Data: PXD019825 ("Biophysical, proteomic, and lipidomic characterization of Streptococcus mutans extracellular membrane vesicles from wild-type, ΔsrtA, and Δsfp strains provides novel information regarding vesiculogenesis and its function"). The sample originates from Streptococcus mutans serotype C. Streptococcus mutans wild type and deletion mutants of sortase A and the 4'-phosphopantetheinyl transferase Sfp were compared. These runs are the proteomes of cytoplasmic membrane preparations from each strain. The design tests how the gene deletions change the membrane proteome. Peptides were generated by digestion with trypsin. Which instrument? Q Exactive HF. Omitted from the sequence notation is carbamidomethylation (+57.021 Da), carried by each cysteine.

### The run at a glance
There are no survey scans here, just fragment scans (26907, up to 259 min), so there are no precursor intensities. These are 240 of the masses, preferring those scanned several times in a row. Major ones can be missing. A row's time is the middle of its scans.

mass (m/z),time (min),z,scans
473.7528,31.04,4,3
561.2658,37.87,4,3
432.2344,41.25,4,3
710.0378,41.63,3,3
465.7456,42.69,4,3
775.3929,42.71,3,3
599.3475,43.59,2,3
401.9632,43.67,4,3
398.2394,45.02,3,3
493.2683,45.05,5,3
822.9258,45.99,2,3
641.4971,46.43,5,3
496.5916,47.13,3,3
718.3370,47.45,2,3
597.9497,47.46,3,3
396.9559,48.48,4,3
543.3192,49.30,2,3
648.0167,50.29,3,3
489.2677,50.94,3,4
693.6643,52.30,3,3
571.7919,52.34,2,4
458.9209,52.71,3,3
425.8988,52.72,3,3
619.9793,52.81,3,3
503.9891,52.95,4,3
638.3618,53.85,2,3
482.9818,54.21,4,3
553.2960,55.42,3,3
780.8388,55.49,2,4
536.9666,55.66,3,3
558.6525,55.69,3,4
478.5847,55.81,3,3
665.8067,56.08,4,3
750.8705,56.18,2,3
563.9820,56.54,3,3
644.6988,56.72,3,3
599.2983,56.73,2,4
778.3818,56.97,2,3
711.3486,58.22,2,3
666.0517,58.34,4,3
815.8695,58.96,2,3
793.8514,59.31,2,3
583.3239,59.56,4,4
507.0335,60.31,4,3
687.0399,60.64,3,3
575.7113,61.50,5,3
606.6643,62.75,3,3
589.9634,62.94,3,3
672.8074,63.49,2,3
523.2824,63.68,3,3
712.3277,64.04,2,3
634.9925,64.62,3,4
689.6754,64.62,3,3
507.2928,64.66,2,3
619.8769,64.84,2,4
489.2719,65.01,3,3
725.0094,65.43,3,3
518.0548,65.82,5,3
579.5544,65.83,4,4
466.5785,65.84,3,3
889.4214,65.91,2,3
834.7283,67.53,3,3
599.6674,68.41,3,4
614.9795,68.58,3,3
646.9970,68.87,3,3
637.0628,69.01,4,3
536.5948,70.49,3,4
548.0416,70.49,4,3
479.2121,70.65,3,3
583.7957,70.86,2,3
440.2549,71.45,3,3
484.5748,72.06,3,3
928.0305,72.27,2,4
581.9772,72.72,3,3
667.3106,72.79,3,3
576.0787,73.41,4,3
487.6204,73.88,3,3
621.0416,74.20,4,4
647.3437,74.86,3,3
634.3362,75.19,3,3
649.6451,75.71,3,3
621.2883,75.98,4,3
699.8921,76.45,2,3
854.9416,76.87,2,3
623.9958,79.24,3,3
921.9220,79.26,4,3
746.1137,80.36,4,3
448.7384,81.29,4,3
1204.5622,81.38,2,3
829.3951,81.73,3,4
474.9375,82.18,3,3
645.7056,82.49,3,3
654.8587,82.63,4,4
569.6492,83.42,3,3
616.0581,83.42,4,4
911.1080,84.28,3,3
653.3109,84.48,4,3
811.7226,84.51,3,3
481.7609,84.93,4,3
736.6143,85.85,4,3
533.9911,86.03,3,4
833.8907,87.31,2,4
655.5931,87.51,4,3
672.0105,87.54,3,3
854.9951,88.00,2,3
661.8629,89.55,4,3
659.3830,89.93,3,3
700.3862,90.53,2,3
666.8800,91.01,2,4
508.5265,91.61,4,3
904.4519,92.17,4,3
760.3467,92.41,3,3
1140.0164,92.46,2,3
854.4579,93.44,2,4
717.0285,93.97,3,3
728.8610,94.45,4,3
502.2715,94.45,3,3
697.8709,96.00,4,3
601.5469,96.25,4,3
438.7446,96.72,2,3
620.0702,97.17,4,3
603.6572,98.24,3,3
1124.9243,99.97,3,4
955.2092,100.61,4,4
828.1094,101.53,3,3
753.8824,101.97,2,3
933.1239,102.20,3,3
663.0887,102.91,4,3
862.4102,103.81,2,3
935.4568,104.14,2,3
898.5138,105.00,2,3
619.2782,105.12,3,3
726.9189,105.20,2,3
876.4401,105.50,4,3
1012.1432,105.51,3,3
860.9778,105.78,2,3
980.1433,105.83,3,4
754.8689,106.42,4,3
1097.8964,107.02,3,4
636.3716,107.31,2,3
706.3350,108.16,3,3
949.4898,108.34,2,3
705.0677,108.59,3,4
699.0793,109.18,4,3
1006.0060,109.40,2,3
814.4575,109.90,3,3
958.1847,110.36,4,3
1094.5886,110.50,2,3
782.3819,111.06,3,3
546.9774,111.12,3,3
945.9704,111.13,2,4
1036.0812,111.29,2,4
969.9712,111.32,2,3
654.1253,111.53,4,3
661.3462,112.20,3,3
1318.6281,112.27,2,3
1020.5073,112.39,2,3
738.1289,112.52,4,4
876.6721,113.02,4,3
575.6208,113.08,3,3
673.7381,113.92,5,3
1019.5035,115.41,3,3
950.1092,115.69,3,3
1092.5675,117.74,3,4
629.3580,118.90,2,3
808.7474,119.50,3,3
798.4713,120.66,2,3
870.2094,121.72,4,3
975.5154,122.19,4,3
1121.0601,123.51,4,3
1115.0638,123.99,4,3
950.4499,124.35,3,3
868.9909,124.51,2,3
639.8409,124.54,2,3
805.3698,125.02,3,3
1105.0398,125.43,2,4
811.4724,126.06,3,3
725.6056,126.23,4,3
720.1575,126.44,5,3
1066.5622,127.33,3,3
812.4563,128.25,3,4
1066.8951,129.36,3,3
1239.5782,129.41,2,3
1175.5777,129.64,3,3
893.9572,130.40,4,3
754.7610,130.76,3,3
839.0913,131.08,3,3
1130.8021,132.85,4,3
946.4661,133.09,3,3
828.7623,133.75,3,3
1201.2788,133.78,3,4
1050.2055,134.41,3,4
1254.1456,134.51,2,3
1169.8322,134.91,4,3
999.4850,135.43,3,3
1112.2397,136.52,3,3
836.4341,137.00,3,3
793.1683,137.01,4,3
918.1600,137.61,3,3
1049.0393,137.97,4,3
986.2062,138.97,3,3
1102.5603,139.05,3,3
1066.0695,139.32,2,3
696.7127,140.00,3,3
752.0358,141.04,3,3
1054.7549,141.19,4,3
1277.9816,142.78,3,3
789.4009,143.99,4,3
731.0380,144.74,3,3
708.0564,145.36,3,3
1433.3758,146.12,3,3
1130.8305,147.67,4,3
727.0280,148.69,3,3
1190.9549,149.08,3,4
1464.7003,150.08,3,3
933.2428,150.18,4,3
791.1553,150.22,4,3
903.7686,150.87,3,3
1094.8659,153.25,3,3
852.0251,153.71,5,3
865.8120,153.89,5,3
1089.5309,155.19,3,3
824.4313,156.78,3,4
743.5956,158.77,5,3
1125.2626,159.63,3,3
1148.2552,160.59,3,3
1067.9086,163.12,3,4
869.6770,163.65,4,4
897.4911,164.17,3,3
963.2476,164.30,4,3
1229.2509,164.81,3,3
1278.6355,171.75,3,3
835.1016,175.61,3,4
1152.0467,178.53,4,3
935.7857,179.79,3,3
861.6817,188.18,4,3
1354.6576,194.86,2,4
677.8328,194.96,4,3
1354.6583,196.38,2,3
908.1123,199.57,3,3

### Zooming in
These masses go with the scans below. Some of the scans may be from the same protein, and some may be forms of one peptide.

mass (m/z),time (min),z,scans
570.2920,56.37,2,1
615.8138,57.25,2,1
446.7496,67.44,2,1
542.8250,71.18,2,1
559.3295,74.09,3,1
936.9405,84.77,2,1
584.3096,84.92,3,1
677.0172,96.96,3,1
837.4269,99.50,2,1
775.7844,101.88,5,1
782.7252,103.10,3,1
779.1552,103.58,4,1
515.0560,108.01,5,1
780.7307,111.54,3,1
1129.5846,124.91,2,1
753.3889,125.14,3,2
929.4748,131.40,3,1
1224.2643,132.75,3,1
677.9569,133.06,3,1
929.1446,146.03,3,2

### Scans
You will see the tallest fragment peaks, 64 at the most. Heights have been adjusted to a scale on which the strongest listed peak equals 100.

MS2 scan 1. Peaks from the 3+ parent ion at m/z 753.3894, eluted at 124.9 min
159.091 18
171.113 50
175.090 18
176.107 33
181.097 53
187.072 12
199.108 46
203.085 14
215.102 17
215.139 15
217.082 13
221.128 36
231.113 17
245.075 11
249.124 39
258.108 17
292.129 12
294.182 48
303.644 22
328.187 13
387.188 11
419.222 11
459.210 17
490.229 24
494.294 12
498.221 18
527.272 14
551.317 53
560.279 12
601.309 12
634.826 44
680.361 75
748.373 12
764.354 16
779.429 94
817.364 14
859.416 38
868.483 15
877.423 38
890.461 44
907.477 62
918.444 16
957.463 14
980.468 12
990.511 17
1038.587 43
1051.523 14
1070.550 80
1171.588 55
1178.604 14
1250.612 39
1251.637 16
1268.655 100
Identified fragments:
internal LG 171.113
internal PT-H2O 181.097
internal EG 187.072
internal PT 199.108
internal TI 215.139
internal TD 217.082
a2 221.128
b2-H2O 231.113
internal DE 245.075
b2 249.124
internal YQ 292.129
y2 294.182
internal EGSI 387.188
internal ITDE 459.210
internal PTYQ 490.229
y4 494.294
y9-NH3(2+) 527.272
y5 551.317
b5-H2O 560.279
y11(2+) 634.826
y6 680.361
y7 779.429
b8-H2O 859.416
b8 877.423
y8-NH3 890.461
y8 907.477
b9 990.511
y9 1070.550
y10 1171.588
y11-NH3 1251.637
y11 1268.655
Candidate: FTITDELGIPTYQVEGSIFK [0.99]
From: LURP-one-related family protein (SMU_649, Q8DV58)

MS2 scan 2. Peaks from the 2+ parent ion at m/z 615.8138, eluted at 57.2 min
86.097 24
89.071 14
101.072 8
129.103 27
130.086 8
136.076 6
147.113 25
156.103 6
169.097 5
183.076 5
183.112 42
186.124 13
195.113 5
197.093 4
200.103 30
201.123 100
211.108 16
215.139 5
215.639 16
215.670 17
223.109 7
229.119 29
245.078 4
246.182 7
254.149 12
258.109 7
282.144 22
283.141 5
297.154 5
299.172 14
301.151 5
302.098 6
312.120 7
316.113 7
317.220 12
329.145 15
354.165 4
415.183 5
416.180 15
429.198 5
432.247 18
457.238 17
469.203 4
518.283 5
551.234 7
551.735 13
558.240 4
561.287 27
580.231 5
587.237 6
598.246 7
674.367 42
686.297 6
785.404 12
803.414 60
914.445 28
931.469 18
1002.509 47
Identified fragments:
imm(L/I) 86.097
imm(Q) 101.072
y1-H2O 129.103
y1-NH3 130.086
y1 147.113
internal AQ 200.103
a2 201.123
b2-H2O 211.108
b2 229.119
internal ED 245.078
y2 246.182
internal QE 258.109
b3-H2O 282.144
internal VAQ 299.172
internal EDA 316.113
y3 317.220
internal AQE 329.145
internal EDAV 415.183
internal IEDA 429.198
y4 432.247
y8-H2O(2+) 457.238
y5 561.287
y6 674.367
y7-H2O 785.404
y7 803.414
y8-NH3 914.445
y8 931.469
y9 1002.509
Candidate: EVAQEIEDAVK [0.99]
From: Thiamine pyrophosphate-dependent dehydrogenase E1 component subunit alpha (IGS65_008290, A0AAX1K1M4)

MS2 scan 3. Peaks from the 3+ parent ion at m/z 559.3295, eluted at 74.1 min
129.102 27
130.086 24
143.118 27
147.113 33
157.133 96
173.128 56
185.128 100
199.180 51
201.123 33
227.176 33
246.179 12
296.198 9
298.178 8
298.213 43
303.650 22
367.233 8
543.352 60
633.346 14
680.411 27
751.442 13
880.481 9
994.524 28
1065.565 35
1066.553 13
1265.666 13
Identified fragments:
y1-H2O 129.102
y1-NH3 130.086
y1 147.113
a2 157.133
internal LS-CO 173.128
b2 185.128
internal LL-CO 199.180
internal LS 201.123
internal LL 227.176
y2 246.179
internal PSI 298.178
b3 298.213
y5 543.352
y12(2+) 633.346
y6 680.411
y7 751.442
y8 880.481
y9 994.524
y10 1065.565
y12 1265.666
Candidate: ALLLSLANEAHPSIVK [0.99]
From: 3-hydroxy-3-methylglutaryl coenzyme A reductase (IGS65_003485, A0AAX1K533)

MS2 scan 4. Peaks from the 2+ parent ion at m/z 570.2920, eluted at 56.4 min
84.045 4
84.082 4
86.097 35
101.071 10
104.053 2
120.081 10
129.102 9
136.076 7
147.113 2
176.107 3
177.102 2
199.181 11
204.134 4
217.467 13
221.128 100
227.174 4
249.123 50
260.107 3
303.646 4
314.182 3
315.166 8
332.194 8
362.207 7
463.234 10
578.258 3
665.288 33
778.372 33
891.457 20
Identified fragments:
imm(Q-NH3) 84.045
imm(K-NH3) 84.082
imm(L/I) 86.097
imm(Q) 101.071
imm(M) 104.053
imm(F) 120.081
y1-H2O 129.102
y1 147.113
internal II-CO 199.181
y2 204.134
a2 221.128
internal II 227.174
b2 249.123
internal MQ 260.107
y3-H2O 314.182
y3-NH3 315.166
y3 332.194
b3 362.207
y4 463.234
y5 578.258
y6 665.288
y7 778.372
y8 891.457
Candidate: TFIISDMQGK [0.99]
From: LURP-one-related family protein (SMU_649, Q8DV58)

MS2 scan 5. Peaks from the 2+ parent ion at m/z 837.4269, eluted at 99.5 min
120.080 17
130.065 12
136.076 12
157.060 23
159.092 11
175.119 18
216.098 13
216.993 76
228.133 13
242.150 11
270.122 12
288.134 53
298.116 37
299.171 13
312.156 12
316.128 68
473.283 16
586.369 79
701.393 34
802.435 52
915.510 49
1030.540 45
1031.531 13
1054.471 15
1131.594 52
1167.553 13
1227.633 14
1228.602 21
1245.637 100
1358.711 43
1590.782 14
Identified fragments:
imm(W) 159.092
y1 175.119
internal NT 216.098
internal IN 228.133
internal QI 242.150
a2 288.134
b2-H2O 298.116
internal LGQ 299.171
b2 316.128
y4 473.283
y5 586.369
y6 701.393
y7 802.435
y8 915.510
y9 1030.540
y10 1131.594
y11-H2O 1227.633
y11-NH3 1228.602
y11 1245.637
y12 1358.711
Candidate: EWINTDLTDLGQIR [0.99]
From: protein-serine/threonine phosphatase (IGS65_005505, A0AAX1K4X2)

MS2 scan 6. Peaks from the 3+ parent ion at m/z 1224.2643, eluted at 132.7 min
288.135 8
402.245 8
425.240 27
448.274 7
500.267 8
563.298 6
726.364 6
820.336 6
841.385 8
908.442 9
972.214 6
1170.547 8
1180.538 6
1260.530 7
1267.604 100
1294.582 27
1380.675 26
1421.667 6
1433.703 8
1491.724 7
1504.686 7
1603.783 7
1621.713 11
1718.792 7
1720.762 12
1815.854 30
Identified fragments: nothing assigned
Candidate: no reliable match

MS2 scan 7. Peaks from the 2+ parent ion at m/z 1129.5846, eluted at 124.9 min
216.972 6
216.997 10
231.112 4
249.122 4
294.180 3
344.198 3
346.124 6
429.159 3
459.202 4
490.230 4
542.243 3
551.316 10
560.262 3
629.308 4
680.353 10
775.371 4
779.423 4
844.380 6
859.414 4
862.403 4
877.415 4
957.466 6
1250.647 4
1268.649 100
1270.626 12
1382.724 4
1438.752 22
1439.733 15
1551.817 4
Same neutral mass as scan 1, at another charge and at about the same time. The peaks in common include that scan's b2, y2, y5, y6, y7 and y11.
Identified fragments:
b2-H2O 231.112
b2 249.122
y2 294.180
b3-H2O 344.198
internal TDE 346.124
internal PTYQ 490.230
y5 551.316
y6 680.353
y7 779.423
b8-H2O 859.414
y11-H2O 1250.647
y11 1268.649
y13 1438.752
Candidate: FTITDELGIPTYQVEGSIFK [0.90]
From: LURP-one-related family protein (SMU_649, Q8DV58)

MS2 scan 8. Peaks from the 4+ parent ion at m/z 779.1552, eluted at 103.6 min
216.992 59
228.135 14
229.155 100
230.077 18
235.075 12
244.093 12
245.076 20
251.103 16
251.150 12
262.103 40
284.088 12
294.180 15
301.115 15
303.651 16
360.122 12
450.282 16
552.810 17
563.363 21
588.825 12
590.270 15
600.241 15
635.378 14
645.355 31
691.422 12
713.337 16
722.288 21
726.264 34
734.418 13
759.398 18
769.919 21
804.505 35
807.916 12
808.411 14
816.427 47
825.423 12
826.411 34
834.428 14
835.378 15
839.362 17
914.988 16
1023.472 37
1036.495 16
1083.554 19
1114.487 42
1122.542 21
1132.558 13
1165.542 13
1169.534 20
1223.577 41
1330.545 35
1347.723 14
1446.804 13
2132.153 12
Identified fragments:
internal GGL 228.135
y2-H2O 244.093
y2-NH3 245.076
y2 262.103
y3-H2O 301.115
b4 450.282
b10(2+) 552.810
b5 563.363
b13(2+) 645.355
b6 691.422
b15(2+) 759.398
b7 804.505
b16-NH3(2+) 807.916
b16-NH3(2+)+i 808.411
b16(2+) 816.427
b18-NH3(2+) 914.988
y11 1169.534
Candidate: AKHLIQLANDAGGLDNITVALIHAESEGDQ [0.90]
From: protein-serine/threonine phosphatase (IGS65_005505, A0AAX1K4X2)

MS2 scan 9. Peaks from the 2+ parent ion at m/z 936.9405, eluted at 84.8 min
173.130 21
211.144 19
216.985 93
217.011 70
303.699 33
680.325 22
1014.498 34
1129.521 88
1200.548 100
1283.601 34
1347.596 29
Identified fragments:
y9 1129.521
y10 1200.548
Candidate: QM(+15.99)LGQVALYDVDDFDK [0.60]; else none of these [0.40]
From: 3-hydroxy-3-methylglutaryl coenzyme A reductase (IGS65_003485, A0AAX1K533), if the peptide is right

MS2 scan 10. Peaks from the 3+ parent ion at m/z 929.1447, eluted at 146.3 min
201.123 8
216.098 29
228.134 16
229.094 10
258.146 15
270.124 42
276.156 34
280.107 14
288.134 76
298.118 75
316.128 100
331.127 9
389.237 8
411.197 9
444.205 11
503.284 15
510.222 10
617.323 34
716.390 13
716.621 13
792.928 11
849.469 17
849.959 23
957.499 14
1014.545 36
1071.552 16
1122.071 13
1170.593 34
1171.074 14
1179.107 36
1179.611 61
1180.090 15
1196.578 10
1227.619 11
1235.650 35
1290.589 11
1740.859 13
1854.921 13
Identified fragments:
internal NT 216.098
internal IN 228.134
internal NN 229.094
y2-H2O 258.146
y2 276.156
a2 288.134
b2-H2O 298.118
b2 316.128
y3 389.237
b3-H2O 411.197
internal INTD 444.205
y4 503.284
y5 617.323
y6 716.390
y13(2+) 792.928
y14(2+) 849.469
y16(2+) 957.499
y18(2+) 1071.552
y19(2+) 1122.071
y20-NH3(2+) 1170.593
y20(2+) 1179.107
y20(2+)+i 1179.611
y21(2+) 1235.650
Candidate: EWINTDLTDLGQIRDWLVNNIEK [0.99]
From: protein-serine/threonine phosphatase (IGS65_005505, A0AAX1K4X2)

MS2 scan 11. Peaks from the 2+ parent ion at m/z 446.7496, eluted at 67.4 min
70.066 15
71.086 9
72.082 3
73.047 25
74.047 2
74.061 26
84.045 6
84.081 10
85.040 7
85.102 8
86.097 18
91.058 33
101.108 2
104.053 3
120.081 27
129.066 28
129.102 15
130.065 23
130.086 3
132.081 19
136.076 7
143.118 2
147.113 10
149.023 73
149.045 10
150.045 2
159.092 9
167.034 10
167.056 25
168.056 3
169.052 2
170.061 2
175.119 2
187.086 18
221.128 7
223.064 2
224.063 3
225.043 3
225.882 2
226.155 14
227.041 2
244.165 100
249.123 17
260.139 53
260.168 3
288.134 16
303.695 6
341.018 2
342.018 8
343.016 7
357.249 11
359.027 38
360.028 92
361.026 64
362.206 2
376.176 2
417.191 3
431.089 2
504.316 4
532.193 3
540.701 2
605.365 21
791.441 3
Identified fragments:
imm(P) 70.066
a1 74.061
imm(K-NH3) 84.081
imm(L/I) 86.097
imm(K) 101.108
imm(F) 120.081
y1-H2O 129.102
y1-NH3 130.086
y1 147.113
imm(W) 159.092
y2-H2O 226.155
y2 244.165
a2 260.139
b2 288.134
y3 357.249
internal TFL 362.206
y4 504.316
y5 605.365
y6 791.441
Candidate: TWTFLPK [0.99]
From: LURP-one-related family protein (SMU_649, Q8DV58)

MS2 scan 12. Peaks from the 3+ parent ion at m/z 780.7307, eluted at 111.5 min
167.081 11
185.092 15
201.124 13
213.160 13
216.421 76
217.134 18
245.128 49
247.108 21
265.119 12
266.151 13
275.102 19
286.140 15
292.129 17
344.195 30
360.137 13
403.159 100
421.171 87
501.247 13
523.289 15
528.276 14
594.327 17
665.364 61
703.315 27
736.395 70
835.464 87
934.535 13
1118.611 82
Identified fragments:
internal PS-H2O 167.081
internal PS 185.092
y2-NH3 201.124
internal PF-CO 217.134
internal PF 245.128
a2 265.119
b2-H2O 275.102
internal YQ 292.129
internal VPF 344.195
internal TEE 360.137
b3-H2O 403.159
b3 421.171
y5 523.289
y6 594.327
y7 665.364
y8 736.395
y9 835.464
y10 934.535
y12 1118.611
Candidate: EYQVPFVTEEPSVVAAASFAAK [0.90]
From: 3-hydroxy-3-methylglutaryl coenzyme A reductase (IGS65_003485, A0AAX1K533)

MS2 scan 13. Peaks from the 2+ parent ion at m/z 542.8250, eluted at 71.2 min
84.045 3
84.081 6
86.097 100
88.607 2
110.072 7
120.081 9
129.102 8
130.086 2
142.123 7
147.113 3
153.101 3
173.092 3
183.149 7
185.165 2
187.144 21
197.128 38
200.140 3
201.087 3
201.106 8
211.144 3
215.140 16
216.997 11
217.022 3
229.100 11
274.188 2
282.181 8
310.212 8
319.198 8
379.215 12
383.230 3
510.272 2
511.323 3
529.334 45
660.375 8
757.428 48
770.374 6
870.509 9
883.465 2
Identified fragments:
imm(K-NH3) 84.081
imm(L/I) 86.097
y1-H2O 129.102
y1-NH3 130.086
y1 147.113
internal AT 173.092
internal LP-CO 183.149
a2 187.144
b2-H2O 197.128
internal PM-CO 201.106
internal LP 211.144
b2 215.140
internal PM 229.100
internal PIA 282.181
b3-H2O 310.212
y3 319.198
y7(2+) 379.215
internal PIAT 383.230
internal PMPIA 510.272
y5-H2O 511.323
y5 529.334
y6 660.375
y7 757.428
y8 870.509
Candidate: ITLPMPIATK [0.99]
From: 3-hydroxy-3-methylglutaryl coenzyme A reductase (IGS65_003485, A0AAX1K533)

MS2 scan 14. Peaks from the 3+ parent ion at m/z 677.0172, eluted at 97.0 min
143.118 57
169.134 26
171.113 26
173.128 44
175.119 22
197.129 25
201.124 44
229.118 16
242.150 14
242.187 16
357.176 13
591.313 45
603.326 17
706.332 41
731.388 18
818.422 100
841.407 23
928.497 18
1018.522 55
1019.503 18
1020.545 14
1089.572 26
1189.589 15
Identified fragments:
y1 175.119
internal QEV 357.176
y4 603.326
y5 731.388
y6 818.422
b7 841.407
y9 1089.572
Candidate: LLQNDQEVASISQEWLR [0.90]
From: LURP-one-related family protein (SMU_649, Q8DV58)

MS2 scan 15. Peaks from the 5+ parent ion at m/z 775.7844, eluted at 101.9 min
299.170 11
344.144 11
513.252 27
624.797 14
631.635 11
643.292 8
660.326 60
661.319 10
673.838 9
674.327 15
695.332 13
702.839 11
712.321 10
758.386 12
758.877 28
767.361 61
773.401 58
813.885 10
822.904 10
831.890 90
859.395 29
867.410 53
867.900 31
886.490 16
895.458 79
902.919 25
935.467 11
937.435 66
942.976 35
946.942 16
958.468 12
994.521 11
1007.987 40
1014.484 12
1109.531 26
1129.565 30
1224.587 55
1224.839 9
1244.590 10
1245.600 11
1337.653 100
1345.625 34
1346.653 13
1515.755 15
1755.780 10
Identified fragments:
internal IQG 299.170
y4 513.252
b11(2+) 624.797
y5-NH3 643.292
y5 660.326
b12(2+) 674.327
b13(2+) 702.839
y13(2+) 758.386
b14(2+) 767.361
y6 773.401
y14-NH3(2+) 813.885
b15(2+) 831.890
b16(2+) 867.410
y7 886.490
b17(2+) 902.919
b18-H2O(2+) 937.435
y17(2+) 942.976
b9 1014.484
y9 1129.565
y10 1244.590
y10+i 1245.600
y11 1345.625
y13 1515.755
Candidate: RGFVQGMTHFSVGEEAASVGAIQGLTDQDIIFSNHR [0.90]
From: Thiamine pyrophosphate-dependent dehydrogenase E1 component subunit alpha (IGS65_008290, A0AAX1K1M4)

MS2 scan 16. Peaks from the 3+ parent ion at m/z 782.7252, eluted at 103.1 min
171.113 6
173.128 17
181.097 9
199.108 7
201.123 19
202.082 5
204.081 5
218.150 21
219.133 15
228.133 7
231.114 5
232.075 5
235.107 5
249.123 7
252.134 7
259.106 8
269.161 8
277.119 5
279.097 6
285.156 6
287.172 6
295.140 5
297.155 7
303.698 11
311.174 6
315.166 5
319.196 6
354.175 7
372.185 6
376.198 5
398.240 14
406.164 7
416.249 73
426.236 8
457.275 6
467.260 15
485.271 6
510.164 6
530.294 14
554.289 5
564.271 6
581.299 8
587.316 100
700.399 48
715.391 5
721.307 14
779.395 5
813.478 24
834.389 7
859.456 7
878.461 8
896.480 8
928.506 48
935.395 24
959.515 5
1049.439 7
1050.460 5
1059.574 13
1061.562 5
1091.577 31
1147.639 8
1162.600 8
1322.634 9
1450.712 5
Identified fragments:
internal IG 171.113
internal PT-H2O 181.097
internal PT 199.108
y2-NH3 201.123
b3 202.082
internal CA-CO 204.081
y2 218.150
internal LN 228.133
internal CA 232.075
internal AY 235.107
internal YD 279.097
y6-H2O(2+) 285.156
a4 287.172
b4-H2O 297.155
b4 315.166
y3 319.196
b5-H2O 354.175
b5 372.185
y4-H2O 398.240
y4 416.249
internal LNPT 426.236
a6 457.275
b6-H2O 467.260
b6 485.271
internal CAYD 510.164
y5 530.294
b7-H2O 581.299
y6 587.316
y7 700.399
b9-H2O 779.395
y8 813.478
b10-H2O 878.461
b10 896.480
y9 928.506
y10 1091.577
y11 1162.600
y12 1322.634
y13 1450.712
Candidate: GGSIGLNPTVQCAYDLLGNPTAK [0.90]
From: 3-hydroxy-3-methylglutaryl coenzyme A reductase (IGS65_003485, A0AAX1K533)

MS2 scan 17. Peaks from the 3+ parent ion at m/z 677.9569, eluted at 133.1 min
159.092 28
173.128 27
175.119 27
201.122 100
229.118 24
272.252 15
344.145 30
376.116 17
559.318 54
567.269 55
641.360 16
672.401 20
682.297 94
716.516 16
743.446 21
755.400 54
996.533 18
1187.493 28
Identified fragments:
imm(W) 159.092
y1 175.119
a2 201.122
b2 229.118
b3 344.145
internal DME 376.116
y4 567.269
y5 682.297
y9 1187.493
Candidate: DLDMEIQGDFWDMNFR [0.90]
From: LURP-one-related family protein (SMU_649, Q8DV58)

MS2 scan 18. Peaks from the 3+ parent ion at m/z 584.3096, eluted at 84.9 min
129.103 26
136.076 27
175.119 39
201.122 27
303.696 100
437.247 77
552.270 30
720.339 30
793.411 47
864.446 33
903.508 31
Identified fragments:
imm(Y) 136.076
y1 175.119
y3 437.247
y4 552.270
y6 793.411
y7 864.446
Candidate: KMDLASQLAQIDVYR [0.90]
From: 3-hydroxy-3-methylglutaryl coenzyme A reductase (IGS65_003485, A0AAX1K533)

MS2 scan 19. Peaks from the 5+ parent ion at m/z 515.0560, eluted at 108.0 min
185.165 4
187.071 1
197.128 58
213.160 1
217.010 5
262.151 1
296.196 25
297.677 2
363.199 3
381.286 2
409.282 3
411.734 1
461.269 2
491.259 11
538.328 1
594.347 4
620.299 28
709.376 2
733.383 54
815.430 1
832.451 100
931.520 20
Identified fragments: nothing assigned
Candidate: not identified

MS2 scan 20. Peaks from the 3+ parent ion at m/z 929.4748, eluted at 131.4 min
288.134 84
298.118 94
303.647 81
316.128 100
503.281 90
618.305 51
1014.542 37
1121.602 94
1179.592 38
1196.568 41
Against scan 10, this peptide measures about 0.99 Da heavier. The peaks in common include that scan's b2 and y4. Shifted by that mass, divided by the ion's charge: scan 10's y5 to 618.305, y20(2+) to 1179.592.
Identified fragments:
a2 288.134
b2-H2O 298.118
b2 316.128
y4 503.281
y5 618.305
y17(2+) 1014.542
y20(2+) 1179.592
Candidate: EWINTDLTDLGQIRDWLVN(+0.98)NIEK [0.55]; else none of these [0.45]
From: protein-serine/threonine phosphatase (IGS65_005505, A0AAX1K4X2), if the peptide is right

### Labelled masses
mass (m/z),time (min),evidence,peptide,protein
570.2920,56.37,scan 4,TFIISDMQGK,LURP-one-related family protein (Q8DV58)
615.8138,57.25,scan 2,EVAQEIEDAVK,Thiamine pyrophosphate-dependent dehydrogenase E1 component subunit alpha (A0AAX1K1M4)
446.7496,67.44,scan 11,TWTFLPK,LURP-one-related family protein (Q8DV58)
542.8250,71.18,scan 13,ITLPMPIATK,3-hydroxy-3-methylglutaryl coenzyme A reductase (A0AAX1K533)
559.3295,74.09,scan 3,ALLLSLANEAHPSIVK,3-hydroxy-3-methylglutaryl coenzyme A reductase (A0AAX1K533)
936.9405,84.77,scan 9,QM(+15.99)LGQVALYDVDDFDK (uncertain),"3-hydroxy-3-methylglutaryl coenzyme A reductase (A0AAX1K533), if the peptide is right"
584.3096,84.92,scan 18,KMDLASQLAQIDVYR,3-hydroxy-3-methylglutaryl coenzyme A reductase (A0AAX1K533)
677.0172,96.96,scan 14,LLQNDQEVASISQEWLR,LURP-one-related family protein (Q8DV58)
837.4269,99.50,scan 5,EWINTDLTDLGQIR,protein-serine/threonine phosphatase (A0AAX1K4X2)
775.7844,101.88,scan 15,RGFVQGMTHFSVGEEAASVGAIQGLTDQDIIFSNHR,Thiamine pyrophosphate-dependent dehydrogenase E1 component subunit alpha (A0AAX1K1M4)
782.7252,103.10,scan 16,GGSIGLNPTVQCAYDLLGNPTAK,3-hydroxy-3-methylglutaryl coenzyme A reductase (A0AAX1K533)
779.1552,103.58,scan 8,AKHLIQLANDAGGLDNITVALIHAESEGDQ,protein-serine/threonine phosphatase (A0AAX1K4X2)
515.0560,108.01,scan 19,unlabelled,-
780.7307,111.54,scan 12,EYQVPFVTEEPSVVAAASFAAK,3-hydroxy-3-methylglutaryl coenzyme A reductase (A0AAX1K533)
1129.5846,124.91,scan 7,FTITDELGIPTYQVEGSIFK,LURP-one-related family protein (Q8DV58)
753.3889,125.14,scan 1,FTITDELGIPTYQVEGSIFK,LURP-one-related family protein (Q8DV58)
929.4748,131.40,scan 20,EWINTDLTDLGQIRDWLVN(+0.98)NIEK (uncertain),"protein-serine/threonine phosphatase (A0AAX1K4X2), if the peptide is right"
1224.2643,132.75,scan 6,unlabelled,-
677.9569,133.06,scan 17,DLDMEIQGDFWDMNFR,LURP-one-related family protein (Q8DV58)
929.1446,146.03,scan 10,EWINTDLTDLGQIRDWLVNNIEK,protein-serine/threonine phosphatase (A0AAX1K4X2)

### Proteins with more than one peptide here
- Scans 1, 4, 7, 11, 14 and 17: 5 peptides of LURP-one-related family protein (SMU_649, Q8DV58). These scans cover residues 17-36, 40-49, 58-64 and 92-124 of its 166 residues.
- Scans 2 and 15: 2 peptides of Thiamine pyrophosphate-dependent dehydrogenase E1 component subunit alpha (IGS65_008290, A0AAX1K1M4). These scans cover residues 41-76 and 301-311 of its 331 residues.
- Scans 3, 12, 13, 16 and 18: 5 peptides of 3-hydroxy-3-methylglutaryl coenzyme A reductase (IGS65_003485, A0AAX1K533). These scans cover residues 79-100, 141-156, 247-261 and 320-352 of its 427 residues. Scan 9 may belong here too.
- Scans 5, 8 and 10: 3 peptides of protein-serine/threonine phosphatase (IGS65_005505, A0AAX1K4X2). These scans cover residues 58-80 and 218-247 of its 247 residues. Scan 20 may belong here too.